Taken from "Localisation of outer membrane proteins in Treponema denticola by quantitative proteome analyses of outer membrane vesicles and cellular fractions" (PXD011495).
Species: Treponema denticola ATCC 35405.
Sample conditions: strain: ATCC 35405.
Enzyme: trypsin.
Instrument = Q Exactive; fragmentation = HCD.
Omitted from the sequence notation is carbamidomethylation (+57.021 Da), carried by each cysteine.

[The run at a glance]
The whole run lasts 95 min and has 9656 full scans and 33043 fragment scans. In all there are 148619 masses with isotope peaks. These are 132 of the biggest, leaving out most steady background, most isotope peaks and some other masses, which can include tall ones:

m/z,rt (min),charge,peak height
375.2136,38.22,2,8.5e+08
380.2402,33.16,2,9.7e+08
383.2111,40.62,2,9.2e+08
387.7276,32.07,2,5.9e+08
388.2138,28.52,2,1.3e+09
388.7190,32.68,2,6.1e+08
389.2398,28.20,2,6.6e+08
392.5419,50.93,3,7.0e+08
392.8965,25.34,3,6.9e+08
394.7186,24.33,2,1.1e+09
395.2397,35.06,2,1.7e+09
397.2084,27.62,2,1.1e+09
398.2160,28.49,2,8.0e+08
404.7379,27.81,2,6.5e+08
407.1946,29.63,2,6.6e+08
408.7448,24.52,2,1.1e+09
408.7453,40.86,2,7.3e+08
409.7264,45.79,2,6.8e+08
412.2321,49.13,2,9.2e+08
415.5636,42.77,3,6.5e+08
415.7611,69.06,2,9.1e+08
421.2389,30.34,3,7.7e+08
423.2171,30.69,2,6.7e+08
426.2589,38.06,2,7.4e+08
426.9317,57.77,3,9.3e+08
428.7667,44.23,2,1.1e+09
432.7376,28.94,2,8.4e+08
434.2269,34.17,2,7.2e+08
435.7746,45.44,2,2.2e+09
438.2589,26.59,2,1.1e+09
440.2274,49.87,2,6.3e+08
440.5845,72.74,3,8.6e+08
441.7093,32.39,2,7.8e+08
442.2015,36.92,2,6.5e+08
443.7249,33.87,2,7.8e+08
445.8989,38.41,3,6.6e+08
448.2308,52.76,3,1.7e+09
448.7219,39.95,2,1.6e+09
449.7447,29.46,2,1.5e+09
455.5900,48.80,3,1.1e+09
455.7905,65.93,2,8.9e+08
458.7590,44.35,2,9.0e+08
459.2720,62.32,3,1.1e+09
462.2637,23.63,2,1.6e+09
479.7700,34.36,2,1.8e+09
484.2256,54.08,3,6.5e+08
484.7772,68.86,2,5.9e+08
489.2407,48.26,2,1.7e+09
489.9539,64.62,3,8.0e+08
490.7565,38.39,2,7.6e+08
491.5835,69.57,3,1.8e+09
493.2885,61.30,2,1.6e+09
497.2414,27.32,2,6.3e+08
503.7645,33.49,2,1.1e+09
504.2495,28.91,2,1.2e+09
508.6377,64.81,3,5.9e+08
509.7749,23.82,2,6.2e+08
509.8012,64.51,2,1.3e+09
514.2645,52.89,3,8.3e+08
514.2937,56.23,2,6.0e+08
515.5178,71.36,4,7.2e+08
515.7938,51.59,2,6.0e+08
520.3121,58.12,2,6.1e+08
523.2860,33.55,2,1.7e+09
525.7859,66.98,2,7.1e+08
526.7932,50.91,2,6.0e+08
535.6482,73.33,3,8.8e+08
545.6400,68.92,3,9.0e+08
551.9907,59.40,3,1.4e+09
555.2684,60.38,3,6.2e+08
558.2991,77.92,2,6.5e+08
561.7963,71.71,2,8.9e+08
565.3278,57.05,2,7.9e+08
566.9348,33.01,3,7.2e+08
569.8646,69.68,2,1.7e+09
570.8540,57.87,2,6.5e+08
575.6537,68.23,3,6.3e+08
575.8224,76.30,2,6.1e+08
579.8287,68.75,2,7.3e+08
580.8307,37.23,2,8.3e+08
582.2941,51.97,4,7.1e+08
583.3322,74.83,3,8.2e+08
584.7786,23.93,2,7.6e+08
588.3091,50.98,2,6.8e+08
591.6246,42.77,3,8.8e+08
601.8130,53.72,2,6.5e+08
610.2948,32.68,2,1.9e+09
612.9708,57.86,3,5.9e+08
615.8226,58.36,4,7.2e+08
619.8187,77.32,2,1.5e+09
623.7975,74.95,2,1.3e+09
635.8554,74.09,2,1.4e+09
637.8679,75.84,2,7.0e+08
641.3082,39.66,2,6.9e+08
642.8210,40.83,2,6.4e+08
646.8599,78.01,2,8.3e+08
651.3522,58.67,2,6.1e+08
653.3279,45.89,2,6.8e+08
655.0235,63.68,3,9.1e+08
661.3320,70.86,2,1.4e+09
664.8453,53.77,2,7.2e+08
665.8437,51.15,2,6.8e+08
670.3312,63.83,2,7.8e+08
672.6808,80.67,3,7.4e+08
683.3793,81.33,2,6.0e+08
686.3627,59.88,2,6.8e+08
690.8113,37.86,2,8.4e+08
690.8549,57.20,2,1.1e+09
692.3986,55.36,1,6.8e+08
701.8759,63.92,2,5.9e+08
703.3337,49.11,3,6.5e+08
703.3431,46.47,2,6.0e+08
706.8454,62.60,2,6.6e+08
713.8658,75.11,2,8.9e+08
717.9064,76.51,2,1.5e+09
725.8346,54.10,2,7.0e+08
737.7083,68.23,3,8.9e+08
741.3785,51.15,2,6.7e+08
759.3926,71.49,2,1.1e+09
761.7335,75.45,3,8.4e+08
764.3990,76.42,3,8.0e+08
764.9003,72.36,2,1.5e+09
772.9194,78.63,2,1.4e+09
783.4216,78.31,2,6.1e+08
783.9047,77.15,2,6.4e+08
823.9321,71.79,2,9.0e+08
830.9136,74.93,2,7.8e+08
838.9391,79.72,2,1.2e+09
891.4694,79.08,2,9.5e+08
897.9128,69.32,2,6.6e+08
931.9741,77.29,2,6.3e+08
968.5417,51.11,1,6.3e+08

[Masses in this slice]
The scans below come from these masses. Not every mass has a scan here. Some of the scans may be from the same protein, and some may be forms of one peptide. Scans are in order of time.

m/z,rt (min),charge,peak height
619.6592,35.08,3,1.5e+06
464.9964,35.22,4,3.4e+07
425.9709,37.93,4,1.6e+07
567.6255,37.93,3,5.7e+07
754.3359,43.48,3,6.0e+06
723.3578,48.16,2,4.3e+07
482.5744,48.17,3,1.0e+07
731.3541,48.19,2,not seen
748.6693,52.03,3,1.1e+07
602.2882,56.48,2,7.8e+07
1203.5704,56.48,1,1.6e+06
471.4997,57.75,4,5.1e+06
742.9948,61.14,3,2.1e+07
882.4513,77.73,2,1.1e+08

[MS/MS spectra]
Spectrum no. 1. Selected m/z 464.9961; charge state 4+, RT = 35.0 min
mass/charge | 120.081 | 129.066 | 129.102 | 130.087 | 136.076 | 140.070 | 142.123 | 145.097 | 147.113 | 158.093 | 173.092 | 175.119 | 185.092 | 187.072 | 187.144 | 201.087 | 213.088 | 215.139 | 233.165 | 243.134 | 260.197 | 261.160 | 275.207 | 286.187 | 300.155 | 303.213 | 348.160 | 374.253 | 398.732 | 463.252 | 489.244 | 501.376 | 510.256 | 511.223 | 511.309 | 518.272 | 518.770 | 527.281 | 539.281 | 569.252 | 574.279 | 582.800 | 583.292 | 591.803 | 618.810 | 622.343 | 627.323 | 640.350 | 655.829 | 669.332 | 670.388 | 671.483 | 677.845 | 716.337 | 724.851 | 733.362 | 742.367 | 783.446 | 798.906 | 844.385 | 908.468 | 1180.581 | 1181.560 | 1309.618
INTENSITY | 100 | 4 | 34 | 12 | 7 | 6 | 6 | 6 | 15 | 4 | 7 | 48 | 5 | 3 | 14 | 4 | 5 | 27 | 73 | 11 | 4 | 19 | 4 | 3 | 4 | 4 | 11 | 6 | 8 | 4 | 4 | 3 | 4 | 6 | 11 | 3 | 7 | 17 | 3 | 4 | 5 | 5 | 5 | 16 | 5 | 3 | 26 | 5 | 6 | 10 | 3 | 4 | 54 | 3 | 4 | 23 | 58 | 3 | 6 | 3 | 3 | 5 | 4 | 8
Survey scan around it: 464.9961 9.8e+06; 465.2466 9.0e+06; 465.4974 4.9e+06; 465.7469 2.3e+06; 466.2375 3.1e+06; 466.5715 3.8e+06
Candidate peptides:
- IFIETAEQEREHAKR: confident
Source protein: Rubrerythrin (TDE_0434, Q73QK9)
What each peak is: 120.081 (imm(F)) | 145.097 (int TA-28) | 158.093 (y1-17) | 173.092 (int TA) | 175.119 (y1) | 201.087 (int AE) | 215.139 (int IE-28) | 233.165 (a2) | 243.134 (int IE) | 261.160 (b2) | 286.187 (y2-17) | 303.213 (y2) | 374.253 (y3) | 398.732 (y6^2+) | 463.252 (y7^2+) | 511.309 (y4) | 518.272 (y8-18^2+) | 518.770 (y8-17^2+) | 527.281 (y8^2+) | 582.800 (y9-18^2+) | 583.292 (y9-17^2+) | 591.803 (y9^2+) | 618.810 (y10-17^2+) | 622.343 (y5-18) | 627.323 (y10^2+) | 640.350 (y5) | 669.332 (y11-17^2+) | 677.845 (y11^2+) | 733.362 (b12-18^2+) | 742.367 (b12^2+) | 798.906 (y13^2+) | 908.468 (y7-17)

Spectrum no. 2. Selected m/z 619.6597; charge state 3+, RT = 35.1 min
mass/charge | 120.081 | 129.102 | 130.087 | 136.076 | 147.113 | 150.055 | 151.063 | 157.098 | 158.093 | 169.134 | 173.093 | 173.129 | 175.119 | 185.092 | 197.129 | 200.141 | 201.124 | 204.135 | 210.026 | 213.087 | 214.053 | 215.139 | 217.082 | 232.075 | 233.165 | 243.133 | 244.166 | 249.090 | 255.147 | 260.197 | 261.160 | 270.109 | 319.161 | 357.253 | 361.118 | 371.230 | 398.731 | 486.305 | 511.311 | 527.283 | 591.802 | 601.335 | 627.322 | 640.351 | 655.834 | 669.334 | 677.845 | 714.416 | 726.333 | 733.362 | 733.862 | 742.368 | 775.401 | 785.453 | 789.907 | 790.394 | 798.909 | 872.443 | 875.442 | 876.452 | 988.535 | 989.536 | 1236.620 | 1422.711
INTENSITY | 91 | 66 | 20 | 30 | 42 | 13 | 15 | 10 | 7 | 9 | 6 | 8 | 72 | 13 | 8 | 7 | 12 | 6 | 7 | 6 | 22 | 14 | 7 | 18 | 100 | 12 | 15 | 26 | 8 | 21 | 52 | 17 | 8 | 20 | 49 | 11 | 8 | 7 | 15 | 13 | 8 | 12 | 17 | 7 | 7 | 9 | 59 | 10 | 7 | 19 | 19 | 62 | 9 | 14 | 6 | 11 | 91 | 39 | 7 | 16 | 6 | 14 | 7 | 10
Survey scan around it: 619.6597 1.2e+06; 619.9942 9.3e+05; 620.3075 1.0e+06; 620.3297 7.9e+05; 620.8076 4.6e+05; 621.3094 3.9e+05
The same neutral mass as scan 1, at another charge and at about the same time. Shared peaks include that scan's y4, y5, y6^2+, y8^2+, y9^2+, y10^2+, y11^2+ and y13^2+.
Candidate peptides:
- IFIETAEQEREHAKR: confident
Source protein: Rubrerythrin (TDE_0434, Q73QK9)
What each peak is: 120.081 (imm(F)) | 158.093 (y1-17) | 173.093 (int TA) | 175.119 (y1) | 200.141 (int AK) | 215.139 (int IE-28) | 233.165 (a2) | 243.133 (int IE) | 261.160 (b2) | 398.731 (y6^2+) | 511.311 (y4) | 527.283 (y8^2+) | 591.802 (y9^2+) | 627.322 (y10^2+) | 640.351 (y5) | 669.334 (y11-17^2+) | 677.845 (y11^2+) | 733.362 (b12-18^2+) | 733.862 (b12-18^2+ isotope) | 742.368 (b12^2+) | 789.907 (y13-18^2+) | 790.394 (y13-17^2+) | 798.909 (y13^2+) | 872.443 (y14^2+) | 1236.620 (y10-17)

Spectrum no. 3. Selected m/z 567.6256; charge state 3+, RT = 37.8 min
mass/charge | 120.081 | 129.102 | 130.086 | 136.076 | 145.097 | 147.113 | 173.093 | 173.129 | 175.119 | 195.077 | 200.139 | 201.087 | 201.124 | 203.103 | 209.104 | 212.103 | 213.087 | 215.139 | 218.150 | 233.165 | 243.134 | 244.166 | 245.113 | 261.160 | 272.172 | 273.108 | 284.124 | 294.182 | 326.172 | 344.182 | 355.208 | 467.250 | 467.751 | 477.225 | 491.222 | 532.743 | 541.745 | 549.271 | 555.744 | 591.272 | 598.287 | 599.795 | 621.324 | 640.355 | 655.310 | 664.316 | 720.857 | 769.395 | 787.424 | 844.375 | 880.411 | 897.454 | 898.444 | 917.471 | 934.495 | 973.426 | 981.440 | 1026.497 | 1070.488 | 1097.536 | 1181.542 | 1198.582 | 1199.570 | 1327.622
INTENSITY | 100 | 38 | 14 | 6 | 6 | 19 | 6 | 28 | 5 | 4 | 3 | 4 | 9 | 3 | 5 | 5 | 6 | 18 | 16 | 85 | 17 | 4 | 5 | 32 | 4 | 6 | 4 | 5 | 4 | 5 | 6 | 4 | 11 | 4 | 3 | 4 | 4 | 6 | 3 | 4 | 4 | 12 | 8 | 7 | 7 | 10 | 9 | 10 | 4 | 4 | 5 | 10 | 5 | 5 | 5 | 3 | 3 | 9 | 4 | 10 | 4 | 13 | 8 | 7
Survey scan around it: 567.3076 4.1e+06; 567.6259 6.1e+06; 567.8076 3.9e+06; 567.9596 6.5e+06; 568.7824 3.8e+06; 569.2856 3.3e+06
Relative to scan 1, the neutral mass is about 156.10 Da lighter. Recurring here: that scan's b2. Shifted by that mass, divided by the ion's charge: scan 1's y2 to 147.113 (y1 here), y3 to 218.150 (y2 here), y4 to 355.208 (y3 here), y10^2+ to 549.271 (y9^2+ here), y11^2+ to 599.795 (y10^2+ here).
Candidate peptides:
- IFIETAEQEREHAK: confident
Source protein: Rubrerythrin (TDE_0434, Q73QK9)
What each peak is: 120.081 (imm(F)) | 129.102 (y1-18) | 130.086 (y1-17) | 145.097 (int TA-28) | 147.113 (y1) | 173.093 (int TA) | 200.139 (y2-18) | 201.087 (int AE) | 201.124 (y2-17) | 209.104 (int HA) | 215.139 (int IE-28) | 218.150 (y2) | 233.165 (a2) | 243.134 (int IE) | 261.160 (b2) | 326.172 (int IET-18) | 344.182 (int IET) | 355.208 (y3) | 549.271 (y9^2+) | 599.795 (y10^2+) | 640.355 (y5) | 655.310 (y11-18^2+) | 664.316 (y11^2+) | 720.857 (y12^2+) | 769.395 (y6) | 897.454 (y7) | 1026.497 (y8) | 1097.536 (y9) | 1198.582 (y10) | 1327.622 (y11)

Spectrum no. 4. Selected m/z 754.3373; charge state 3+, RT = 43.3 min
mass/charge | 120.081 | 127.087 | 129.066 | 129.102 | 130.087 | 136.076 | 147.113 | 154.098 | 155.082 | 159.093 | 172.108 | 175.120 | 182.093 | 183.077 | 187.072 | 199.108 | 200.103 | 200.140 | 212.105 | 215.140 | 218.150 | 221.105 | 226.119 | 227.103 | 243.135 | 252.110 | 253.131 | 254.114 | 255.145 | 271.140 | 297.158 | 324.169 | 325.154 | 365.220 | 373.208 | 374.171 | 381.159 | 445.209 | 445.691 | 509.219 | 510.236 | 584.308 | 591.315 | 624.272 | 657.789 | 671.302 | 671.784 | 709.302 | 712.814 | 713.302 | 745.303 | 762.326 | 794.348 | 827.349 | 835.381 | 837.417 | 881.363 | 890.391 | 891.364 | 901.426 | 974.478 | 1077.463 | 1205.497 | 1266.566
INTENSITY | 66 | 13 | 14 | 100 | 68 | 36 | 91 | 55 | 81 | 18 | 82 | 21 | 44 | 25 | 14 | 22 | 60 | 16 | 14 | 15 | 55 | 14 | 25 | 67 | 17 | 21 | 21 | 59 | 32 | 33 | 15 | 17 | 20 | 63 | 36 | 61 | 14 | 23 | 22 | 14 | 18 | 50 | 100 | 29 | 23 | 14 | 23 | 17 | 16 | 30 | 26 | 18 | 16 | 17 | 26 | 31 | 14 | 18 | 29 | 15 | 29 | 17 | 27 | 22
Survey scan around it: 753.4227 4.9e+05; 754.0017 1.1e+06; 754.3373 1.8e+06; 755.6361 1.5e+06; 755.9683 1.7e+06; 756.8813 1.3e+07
Candidate peptides:
- QAAAGENHEWQHM(+15.99)YPEFAK selected as M+1: probable
Source protein: Rubrerythrin (TDE_0434, Q73QK9)
What each peak is: 120.081 (imm(F)) | 129.066 (int AG) | 129.102 (y1-18) | 130.087 (y1-17) | 136.076 (imm(Y)) | 147.113 (y1) | 159.093 (imm(W)) | 172.108 (a2) | 182.093 (b2-18) | 183.077 (b2-17) | 187.072 (int GE) | 199.108 (int PE-28) | 200.103 (b2) | 200.140 (y2-18) | 218.150 (y2) | 227.103 (int PE) | 252.110 (int NH) | 253.131 (b3-18) | 254.114 (b3-17) | 271.140 (b3) | 324.169 (b4-18) | 325.154 (b4-17) | 365.220 (y3) | 374.171 (int PEF) | 445.209 (int PEFA) | 445.691 (b9-18^2+) | 510.236 (b6-18) | 591.315 (y5) | 624.272 (b7-18) | 671.784 (b12-17^2+) | 745.303 (b13-17^2+) | 837.417 (y7-64) | 891.364 (b9-17) | 974.478 (y8-64) | 1205.497 (b11-17)

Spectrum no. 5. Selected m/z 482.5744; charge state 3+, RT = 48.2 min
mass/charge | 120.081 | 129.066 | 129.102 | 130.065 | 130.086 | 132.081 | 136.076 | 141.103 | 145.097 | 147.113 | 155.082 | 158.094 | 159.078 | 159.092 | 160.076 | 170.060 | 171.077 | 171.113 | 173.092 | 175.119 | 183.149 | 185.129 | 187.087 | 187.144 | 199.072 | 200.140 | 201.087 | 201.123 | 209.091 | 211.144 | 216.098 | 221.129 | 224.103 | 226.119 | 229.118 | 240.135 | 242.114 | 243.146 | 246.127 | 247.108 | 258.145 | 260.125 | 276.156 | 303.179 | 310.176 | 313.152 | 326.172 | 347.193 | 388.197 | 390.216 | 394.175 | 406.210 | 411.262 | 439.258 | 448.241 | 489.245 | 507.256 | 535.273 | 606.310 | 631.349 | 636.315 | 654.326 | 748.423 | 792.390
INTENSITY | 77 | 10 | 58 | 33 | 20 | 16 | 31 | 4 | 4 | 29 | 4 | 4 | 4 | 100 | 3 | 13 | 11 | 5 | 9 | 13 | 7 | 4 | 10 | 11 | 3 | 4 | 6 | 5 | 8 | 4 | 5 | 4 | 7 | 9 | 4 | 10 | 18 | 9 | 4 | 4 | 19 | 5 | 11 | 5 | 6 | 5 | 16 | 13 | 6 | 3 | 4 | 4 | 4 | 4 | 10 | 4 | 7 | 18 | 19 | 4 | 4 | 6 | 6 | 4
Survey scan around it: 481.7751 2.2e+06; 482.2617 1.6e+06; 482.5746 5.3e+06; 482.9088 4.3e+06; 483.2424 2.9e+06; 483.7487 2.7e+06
Candidate peptides:
- NKYTFWASTAEK: confident
Source protein: Rubrerythrin (TDE_0434, Q73QK9)
What each peak is: 120.081 (imm(F)) | 129.102 (y1-18) | 130.086 (y1-17) | 136.076 (imm(Y)) | 145.097 (int TA-28) | 147.113 (y1) | 155.082 (int TA-18) | 159.078 (int AS) | 159.092 (imm(W)) | 173.092 (int TA) | 201.087 (int AE) | 226.119 (b2-17) | 242.114 (int AST-18) | 243.146 (b2) | 258.145 (y2-18) | 260.125 (int AST) | 276.156 (y2) | 347.193 (y3) | 388.197 (b3-18) | 406.210 (b3) | 448.241 (y4) | 489.245 (b4-18) | 507.256 (b4) | 535.273 (y5) | 606.310 (y6) | 636.315 (b5-18) | 654.326 (b5) | 792.390 (y7)

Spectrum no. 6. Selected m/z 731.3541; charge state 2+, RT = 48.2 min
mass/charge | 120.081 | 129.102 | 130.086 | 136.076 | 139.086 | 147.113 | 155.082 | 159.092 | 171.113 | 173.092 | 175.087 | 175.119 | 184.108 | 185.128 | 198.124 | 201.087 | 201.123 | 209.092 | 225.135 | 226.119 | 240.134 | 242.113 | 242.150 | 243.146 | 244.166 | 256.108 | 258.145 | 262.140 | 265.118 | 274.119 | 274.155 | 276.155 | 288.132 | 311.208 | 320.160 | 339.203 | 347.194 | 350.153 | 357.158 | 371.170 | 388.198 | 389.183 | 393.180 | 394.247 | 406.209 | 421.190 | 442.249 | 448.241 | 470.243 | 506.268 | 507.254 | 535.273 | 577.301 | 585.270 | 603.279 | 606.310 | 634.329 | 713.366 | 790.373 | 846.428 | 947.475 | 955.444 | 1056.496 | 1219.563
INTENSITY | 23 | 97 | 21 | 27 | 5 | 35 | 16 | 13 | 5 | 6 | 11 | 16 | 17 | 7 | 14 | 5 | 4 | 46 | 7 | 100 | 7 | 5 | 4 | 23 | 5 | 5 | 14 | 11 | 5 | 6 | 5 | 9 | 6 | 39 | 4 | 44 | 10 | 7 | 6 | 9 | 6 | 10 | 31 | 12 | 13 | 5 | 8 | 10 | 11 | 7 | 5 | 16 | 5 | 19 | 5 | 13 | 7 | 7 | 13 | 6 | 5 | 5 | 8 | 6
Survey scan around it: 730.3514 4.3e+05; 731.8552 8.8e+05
Against scan 5, the neutral mass is about 15.99 Da heavier. Shared peaks include scan 5's b3, b4, y1, y2, y3, y4, y5 and y6.
Candidate peptides:
- NKYTFW(+15.99)ASTAEK: likely
Source protein: Rubrerythrin (TDE_0434, Q73QK9), if the peptide is right
What each peak is: 120.081 (imm(F)) | 129.102 (y1-18) | 130.086 (y1-17) | 136.076 (imm(Y)) | 147.113 (y1) | 155.082 (int TA-18) | 159.092 (imm(W)) | 173.092 (int TA) | 201.087 (int AE) | 225.135 (b2-18) | 226.119 (b2-17) | 243.146 (b2) | 258.145 (y2-18) | 265.118 (int YT) | 274.119 (int W(+15.99)A) | 276.155 (y2) | 347.194 (y3) | 388.198 (b3-18) | 389.183 (b3-17) | 406.209 (b3) | 421.190 (int FW(+15.99)A) | 448.241 (y4) | 507.254 (b4) | 535.273 (y5) | 585.270 (b10-17^2+) | 606.310 (y6) | 790.373 (y7-18) | 955.444 (y8) | 1056.496 (y9) | 1219.563 (y10)

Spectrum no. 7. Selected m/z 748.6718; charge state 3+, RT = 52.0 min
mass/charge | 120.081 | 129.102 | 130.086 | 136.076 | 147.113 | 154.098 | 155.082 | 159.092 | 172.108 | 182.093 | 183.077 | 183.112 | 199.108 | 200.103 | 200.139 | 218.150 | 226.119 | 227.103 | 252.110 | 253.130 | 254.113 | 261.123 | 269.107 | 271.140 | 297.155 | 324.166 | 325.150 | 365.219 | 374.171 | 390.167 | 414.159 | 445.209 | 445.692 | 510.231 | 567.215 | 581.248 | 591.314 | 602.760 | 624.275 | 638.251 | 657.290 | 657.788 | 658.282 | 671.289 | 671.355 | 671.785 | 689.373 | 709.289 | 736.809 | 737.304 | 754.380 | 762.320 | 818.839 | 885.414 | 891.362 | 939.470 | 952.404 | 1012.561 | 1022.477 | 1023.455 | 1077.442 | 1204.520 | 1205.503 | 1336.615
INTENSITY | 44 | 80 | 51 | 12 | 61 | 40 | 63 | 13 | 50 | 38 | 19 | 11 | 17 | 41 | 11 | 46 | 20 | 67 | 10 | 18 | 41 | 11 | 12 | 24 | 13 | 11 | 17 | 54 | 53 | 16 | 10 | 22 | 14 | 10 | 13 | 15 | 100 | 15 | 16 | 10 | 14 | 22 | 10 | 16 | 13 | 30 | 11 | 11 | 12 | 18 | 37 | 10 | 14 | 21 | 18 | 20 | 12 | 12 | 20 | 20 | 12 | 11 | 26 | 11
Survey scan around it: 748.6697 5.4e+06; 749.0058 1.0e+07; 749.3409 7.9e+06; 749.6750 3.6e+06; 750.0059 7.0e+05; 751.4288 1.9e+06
Candidate peptides:
- QAAAGENHEWQHMYPEFAK: confident
Source protein: Rubrerythrin (TDE_0434, Q73QK9)
What each peak is: 120.081 (imm(F)) | 129.102 (y1-18) | 130.086 (y1-17) | 136.076 (imm(Y)) | 147.113 (y1) | 159.092 (imm(W)) | 172.108 (a2) | 182.093 (b2-18) | 183.077 (b2-17) | 183.112 (y3^2+) | 199.108 (int PE-28) | 200.103 (b2) | 200.139 (y2-18) | 218.150 (y2) | 227.103 (int PE) | 252.110 (int NH) | 253.130 (b3-18) | 254.113 (b3-17) | 261.123 (int YP) | 269.107 (int HM) | 271.140 (b3) | 324.166 (b4-18) | 325.150 (b4-17) | 365.219 (y3) | 374.171 (int PEF) | 390.167 (int YPE) | 445.209 (int PEFA) | 445.692 (b9-18^2+) | 510.231 (b6-18) | 581.248 (int HEWQ) | 591.314 (y5) | 602.760 (b11-18^2+) | 624.275 (b7-18) | 671.289 (b12-18^2+) | 671.785 (b12-17^2+) | 736.809 (b13-18^2+) | 737.304 (b13-17^2+) | 754.380 (y6) | 762.320 (b8-17) | 818.839 (b14-17^2+) | 885.414 (y7) | 891.362 (b9-17) | 1022.477 (y8) | 1077.442 (b10-17) | 1204.520 (b11-18) | 1205.503 (b11-17) | 1336.615 (y10)

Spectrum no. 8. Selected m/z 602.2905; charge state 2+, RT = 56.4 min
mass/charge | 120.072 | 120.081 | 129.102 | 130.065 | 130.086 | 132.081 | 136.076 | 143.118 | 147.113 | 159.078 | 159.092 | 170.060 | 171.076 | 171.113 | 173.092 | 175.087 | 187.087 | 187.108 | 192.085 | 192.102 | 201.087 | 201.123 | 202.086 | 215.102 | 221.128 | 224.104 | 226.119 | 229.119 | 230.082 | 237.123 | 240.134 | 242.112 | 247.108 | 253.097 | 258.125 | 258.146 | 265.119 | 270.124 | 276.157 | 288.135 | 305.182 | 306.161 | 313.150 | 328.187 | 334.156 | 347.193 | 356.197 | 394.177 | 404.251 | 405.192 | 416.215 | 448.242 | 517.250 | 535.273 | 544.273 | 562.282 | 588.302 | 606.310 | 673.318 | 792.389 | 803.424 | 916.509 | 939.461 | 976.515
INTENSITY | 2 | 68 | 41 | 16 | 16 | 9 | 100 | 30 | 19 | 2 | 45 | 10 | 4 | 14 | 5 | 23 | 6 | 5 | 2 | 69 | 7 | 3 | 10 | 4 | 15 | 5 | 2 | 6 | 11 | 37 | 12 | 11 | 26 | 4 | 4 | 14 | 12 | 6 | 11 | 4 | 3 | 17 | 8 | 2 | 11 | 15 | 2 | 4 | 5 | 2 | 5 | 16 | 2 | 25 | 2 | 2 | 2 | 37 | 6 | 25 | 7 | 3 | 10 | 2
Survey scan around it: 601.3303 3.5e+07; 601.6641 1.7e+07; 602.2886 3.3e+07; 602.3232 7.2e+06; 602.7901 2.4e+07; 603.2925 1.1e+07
Relative to scan 5, this peptide measures about 242.13 Da lighter. The peaks in common include that scan's y1, y2, y3, y4, y5, y6 and y7. Shifted by that mass: scan 5's b4 to 265.119 (b2 here).
Candidate peptides:
- YTFWASTAEK: confident
Source protein: Rubrerythrin (TDE_0434, Q73QK9)
What each peak is: 120.081 (imm(F)) | 129.102 (y1-18) | 130.086 (y1-17) | 136.076 (imm(Y)) | 147.113 (y1) | 159.078 (int AS) | 159.092 (imm(W)) | 173.092 (int TA) | 201.087 (int AE) | 237.123 (a2) | 247.108 (b2-18) | 258.125 (int WA) | 258.146 (y2-18) | 265.119 (b2) | 276.157 (y2) | 306.161 (int FW-28) | 334.156 (int FW) | 347.193 (y3) | 394.177 (b3-18) | 405.192 (int FWA) | 448.242 (y4) | 535.273 (y5) | 588.302 (y6-18) | 606.310 (y6) | 792.389 (y7) | 939.461 (y8)

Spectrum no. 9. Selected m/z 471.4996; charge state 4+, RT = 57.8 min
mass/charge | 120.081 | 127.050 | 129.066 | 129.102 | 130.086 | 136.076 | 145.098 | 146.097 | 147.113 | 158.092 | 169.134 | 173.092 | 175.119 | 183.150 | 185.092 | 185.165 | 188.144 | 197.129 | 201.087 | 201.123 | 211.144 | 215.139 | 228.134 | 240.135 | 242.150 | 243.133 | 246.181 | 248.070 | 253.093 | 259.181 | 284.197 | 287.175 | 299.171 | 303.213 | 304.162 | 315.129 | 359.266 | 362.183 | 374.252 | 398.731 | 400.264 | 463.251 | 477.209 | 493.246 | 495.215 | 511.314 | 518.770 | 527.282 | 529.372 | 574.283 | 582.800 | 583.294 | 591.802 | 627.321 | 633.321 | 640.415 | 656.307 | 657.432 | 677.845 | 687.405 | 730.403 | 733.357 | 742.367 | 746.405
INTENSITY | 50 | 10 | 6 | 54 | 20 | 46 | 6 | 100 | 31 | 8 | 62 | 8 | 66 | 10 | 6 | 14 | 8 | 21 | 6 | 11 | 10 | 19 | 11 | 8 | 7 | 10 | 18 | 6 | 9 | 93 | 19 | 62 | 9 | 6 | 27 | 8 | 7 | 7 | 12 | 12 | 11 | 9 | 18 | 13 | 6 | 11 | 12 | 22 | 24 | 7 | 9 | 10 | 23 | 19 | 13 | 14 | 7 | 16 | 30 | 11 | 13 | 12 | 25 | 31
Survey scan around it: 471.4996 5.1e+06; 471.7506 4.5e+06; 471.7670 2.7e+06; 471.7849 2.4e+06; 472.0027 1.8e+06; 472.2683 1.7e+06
Against scan 2, the neutral mass is about 26.01 Da heavier. The peaks in common include that scan's y1, y4, y6^2+, y8^2+, y9^2+, y10^2+ and y11^2+. Shifted by that mass: scan 2's b2 to 287.175.
Candidate peptides:
- (+26.02)-IFIETAEQEREHAKR: likely
Source protein: Rubrerythrin (TDE_0434, Q73QK9), if the peptide is right
What each peak is: 120.081 (imm(F)) | 158.092 (y1-17) | 175.119 (y1) | 259.181 (a2) | 287.175 (b2) | 303.213 (y2) | 374.252 (y3) | 398.731 (y6^2+) | 400.264 (b3) | 463.251 (y7^2+) | 511.314 (y4) | 518.770 (y8-17^2+) | 527.282 (y8^2+) | 582.800 (y9-18^2+) | 583.294 (y9-17^2+) | 591.802 (y9^2+) | 627.321 (y10^2+) | 677.845 (y11^2+) | 733.357 (y12-18^2+) | 742.367 (y12^2+)

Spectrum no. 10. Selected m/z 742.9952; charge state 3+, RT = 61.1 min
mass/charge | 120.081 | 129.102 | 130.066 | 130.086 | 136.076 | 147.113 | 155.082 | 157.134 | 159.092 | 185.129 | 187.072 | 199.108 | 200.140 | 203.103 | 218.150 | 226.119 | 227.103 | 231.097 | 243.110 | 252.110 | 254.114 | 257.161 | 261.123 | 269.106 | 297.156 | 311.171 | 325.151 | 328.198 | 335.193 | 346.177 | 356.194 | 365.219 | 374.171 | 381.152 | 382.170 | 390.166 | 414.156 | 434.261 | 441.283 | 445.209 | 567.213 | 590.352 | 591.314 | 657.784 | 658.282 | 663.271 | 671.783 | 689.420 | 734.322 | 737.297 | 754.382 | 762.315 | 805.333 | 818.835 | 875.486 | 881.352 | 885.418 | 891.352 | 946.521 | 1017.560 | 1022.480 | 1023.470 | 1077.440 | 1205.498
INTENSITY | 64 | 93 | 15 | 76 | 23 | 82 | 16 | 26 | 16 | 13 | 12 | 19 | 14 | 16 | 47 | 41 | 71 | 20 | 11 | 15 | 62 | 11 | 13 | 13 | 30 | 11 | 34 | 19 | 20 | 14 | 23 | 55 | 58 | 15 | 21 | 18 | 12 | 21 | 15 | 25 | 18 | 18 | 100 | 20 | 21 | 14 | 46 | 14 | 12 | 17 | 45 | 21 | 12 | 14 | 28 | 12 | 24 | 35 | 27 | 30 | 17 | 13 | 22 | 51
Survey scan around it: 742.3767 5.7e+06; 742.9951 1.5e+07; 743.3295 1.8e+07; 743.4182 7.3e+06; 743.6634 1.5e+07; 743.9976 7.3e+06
Against scan 7, this peptide measures about 17.03 Da lighter. Shared peaks include scan 7's y1, y2, y3, y5, y6, y7 and y8. Shifted by that mass: scan 7's b3 to 254.114.
Candidate peptides:
- (-17.03)-QAAAGENHEWQHMYPEFAK: confident
Source protein: Rubrerythrin (TDE_0434, Q73QK9)
What each peak is: 120.081 (imm(F)) | 129.102 (y1-18) | 130.086 (y1-17) | 136.076 (imm(Y)) | 147.113 (y1) | 155.082 (a2) | 159.092 (imm(W)) | 187.072 (int GE) | 199.108 (int PE-28) | 200.140 (y2-18) | 218.150 (y2) | 226.119 (a3) | 227.103 (int PE) | 252.110 (int NH) | 254.114 (b3) | 261.123 (int YP) | 269.106 (int HM) | 297.156 (a4) | 325.151 (b4) | 365.219 (y3) | 374.171 (int PEF) | 381.152 (int ENH) | 382.170 (b5) | 390.166 (int YPE) | 445.209 (int PEFA) | 591.314 (y5) | 663.271 (b12-17^2+) | 671.783 (b12^2+) | 734.322 (a8) | 737.297 (b13^2+) | 754.382 (y6) | 762.315 (b8) | 818.835 (b14^2+) | 885.418 (y7) | 891.352 (b9) | 1022.480 (y8) | 1077.440 (b10) | 1205.498 (b11)

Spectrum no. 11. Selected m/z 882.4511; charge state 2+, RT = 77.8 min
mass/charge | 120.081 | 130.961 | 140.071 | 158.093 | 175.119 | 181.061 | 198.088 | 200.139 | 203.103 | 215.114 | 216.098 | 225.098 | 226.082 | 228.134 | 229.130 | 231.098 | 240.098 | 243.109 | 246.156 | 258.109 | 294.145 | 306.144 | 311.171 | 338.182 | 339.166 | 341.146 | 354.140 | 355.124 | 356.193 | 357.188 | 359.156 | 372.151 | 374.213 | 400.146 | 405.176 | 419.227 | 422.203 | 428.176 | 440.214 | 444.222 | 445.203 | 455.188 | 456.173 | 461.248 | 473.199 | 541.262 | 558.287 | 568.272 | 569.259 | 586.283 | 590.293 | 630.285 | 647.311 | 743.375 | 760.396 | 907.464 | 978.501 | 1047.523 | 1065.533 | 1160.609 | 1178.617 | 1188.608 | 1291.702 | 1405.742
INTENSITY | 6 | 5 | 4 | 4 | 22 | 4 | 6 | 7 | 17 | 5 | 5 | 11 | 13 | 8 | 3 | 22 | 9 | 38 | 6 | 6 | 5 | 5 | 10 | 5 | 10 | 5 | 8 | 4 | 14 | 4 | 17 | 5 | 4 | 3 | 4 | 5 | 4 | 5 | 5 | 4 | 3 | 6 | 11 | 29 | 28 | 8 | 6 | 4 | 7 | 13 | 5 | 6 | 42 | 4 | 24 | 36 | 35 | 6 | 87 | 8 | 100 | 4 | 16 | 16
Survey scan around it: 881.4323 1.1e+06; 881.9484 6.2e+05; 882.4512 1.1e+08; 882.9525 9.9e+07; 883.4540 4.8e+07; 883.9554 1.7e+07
Candidate peptides:
- TEQNILSAFIGESQAR: confident
Source protein: Rubrerythrin (TDE_0434, Q73QK9)
What each peak is: 120.081 (imm(F)) | 158.093 (y1-17) | 175.119 (y1) | 198.088 (int SQ-18) | 200.139 (int NI-28) | 203.103 (a2) | 215.114 (int QN-28) | 216.098 (int SQ) | 228.134 (int NI) | 229.130 (y2-17) | 231.098 (b2) | 240.098 (int EQ-18) | 243.109 (int QN) | 246.156 (y2) | 258.109 (int EQ) | 306.144 (int SAF) | 341.146 (b3-18) | 354.140 (int EQN-18) | 356.193 (int QNI) | 357.188 (y3-17) | 359.156 (b3) | 372.151 (int EQN) | 374.213 (y3) | 419.227 (int LSAF) | 444.222 (y4-17) | 445.203 (a4) | 455.188 (b4-18) | 456.173 (b4-17) | 461.248 (y4) | 473.199 (b4) | 558.287 (a5) | 568.272 (b5-18) | 569.259 (b5-17) | 586.283 (b5) | 590.293 (y5) | 630.285 (y6-17) | 647.311 (y6) | 743.375 (y7-17) | 760.396 (y7) | 907.464 (y8) | 978.501 (y9) | 1047.523 (y10-18) | 1065.533 (y10) | 1160.609 (y11-18) | 1178.617 (y11) | 1291.702 (y12) | 1405.742 (y13)

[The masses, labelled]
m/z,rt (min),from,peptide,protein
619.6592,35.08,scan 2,IFIETAEQEREHAKR,Rubrerythrin (Q73QK9)
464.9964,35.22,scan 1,IFIETAEQEREHAKR,Rubrerythrin (Q73QK9)
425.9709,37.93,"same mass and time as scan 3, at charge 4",IFIETAEQEREHAK,Rubrerythrin (Q73QK9)
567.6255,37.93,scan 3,IFIETAEQEREHAK,Rubrerythrin (Q73QK9)
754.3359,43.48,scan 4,QAAAGENHEWQHM(+15.99)YPEFAK selected as M+1,Rubrerythrin (Q73QK9)
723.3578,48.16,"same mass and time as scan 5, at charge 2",NKYTFWASTAEK,Rubrerythrin (Q73QK9)
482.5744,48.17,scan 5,NKYTFWASTAEK,Rubrerythrin (Q73QK9)
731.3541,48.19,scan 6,NKYTFW(+15.99)ASTAEK (uncertain),"Rubrerythrin (Q73QK9), if the peptide is right"
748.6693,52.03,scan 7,QAAAGENHEWQHMYPEFAK,Rubrerythrin (Q73QK9)
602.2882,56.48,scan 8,YTFWASTAEK,Rubrerythrin (Q73QK9)
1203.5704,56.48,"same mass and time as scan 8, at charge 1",YTFWASTAEK,Rubrerythrin (Q73QK9)
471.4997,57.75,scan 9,(+26.02)-IFIETAEQEREHAKR (uncertain),"Rubrerythrin (Q73QK9), if the peptide is right"
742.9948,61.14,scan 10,(-17.03)-QAAAGENHEWQHMYPEFAK,Rubrerythrin (Q73QK9)
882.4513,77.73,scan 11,TEQNILSAFIGESQAR,Rubrerythrin (Q73QK9)

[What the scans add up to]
- Scans 1, 2, 3, 4, 5, 7, 8, 10 and 11: 6 peptides of Rubrerythrin (TDE_0434, Q73QK9). These scans cover residues 9-36, 45-59 and 89-107 of its 191 residues. Scans 6 and 9 may belong here too.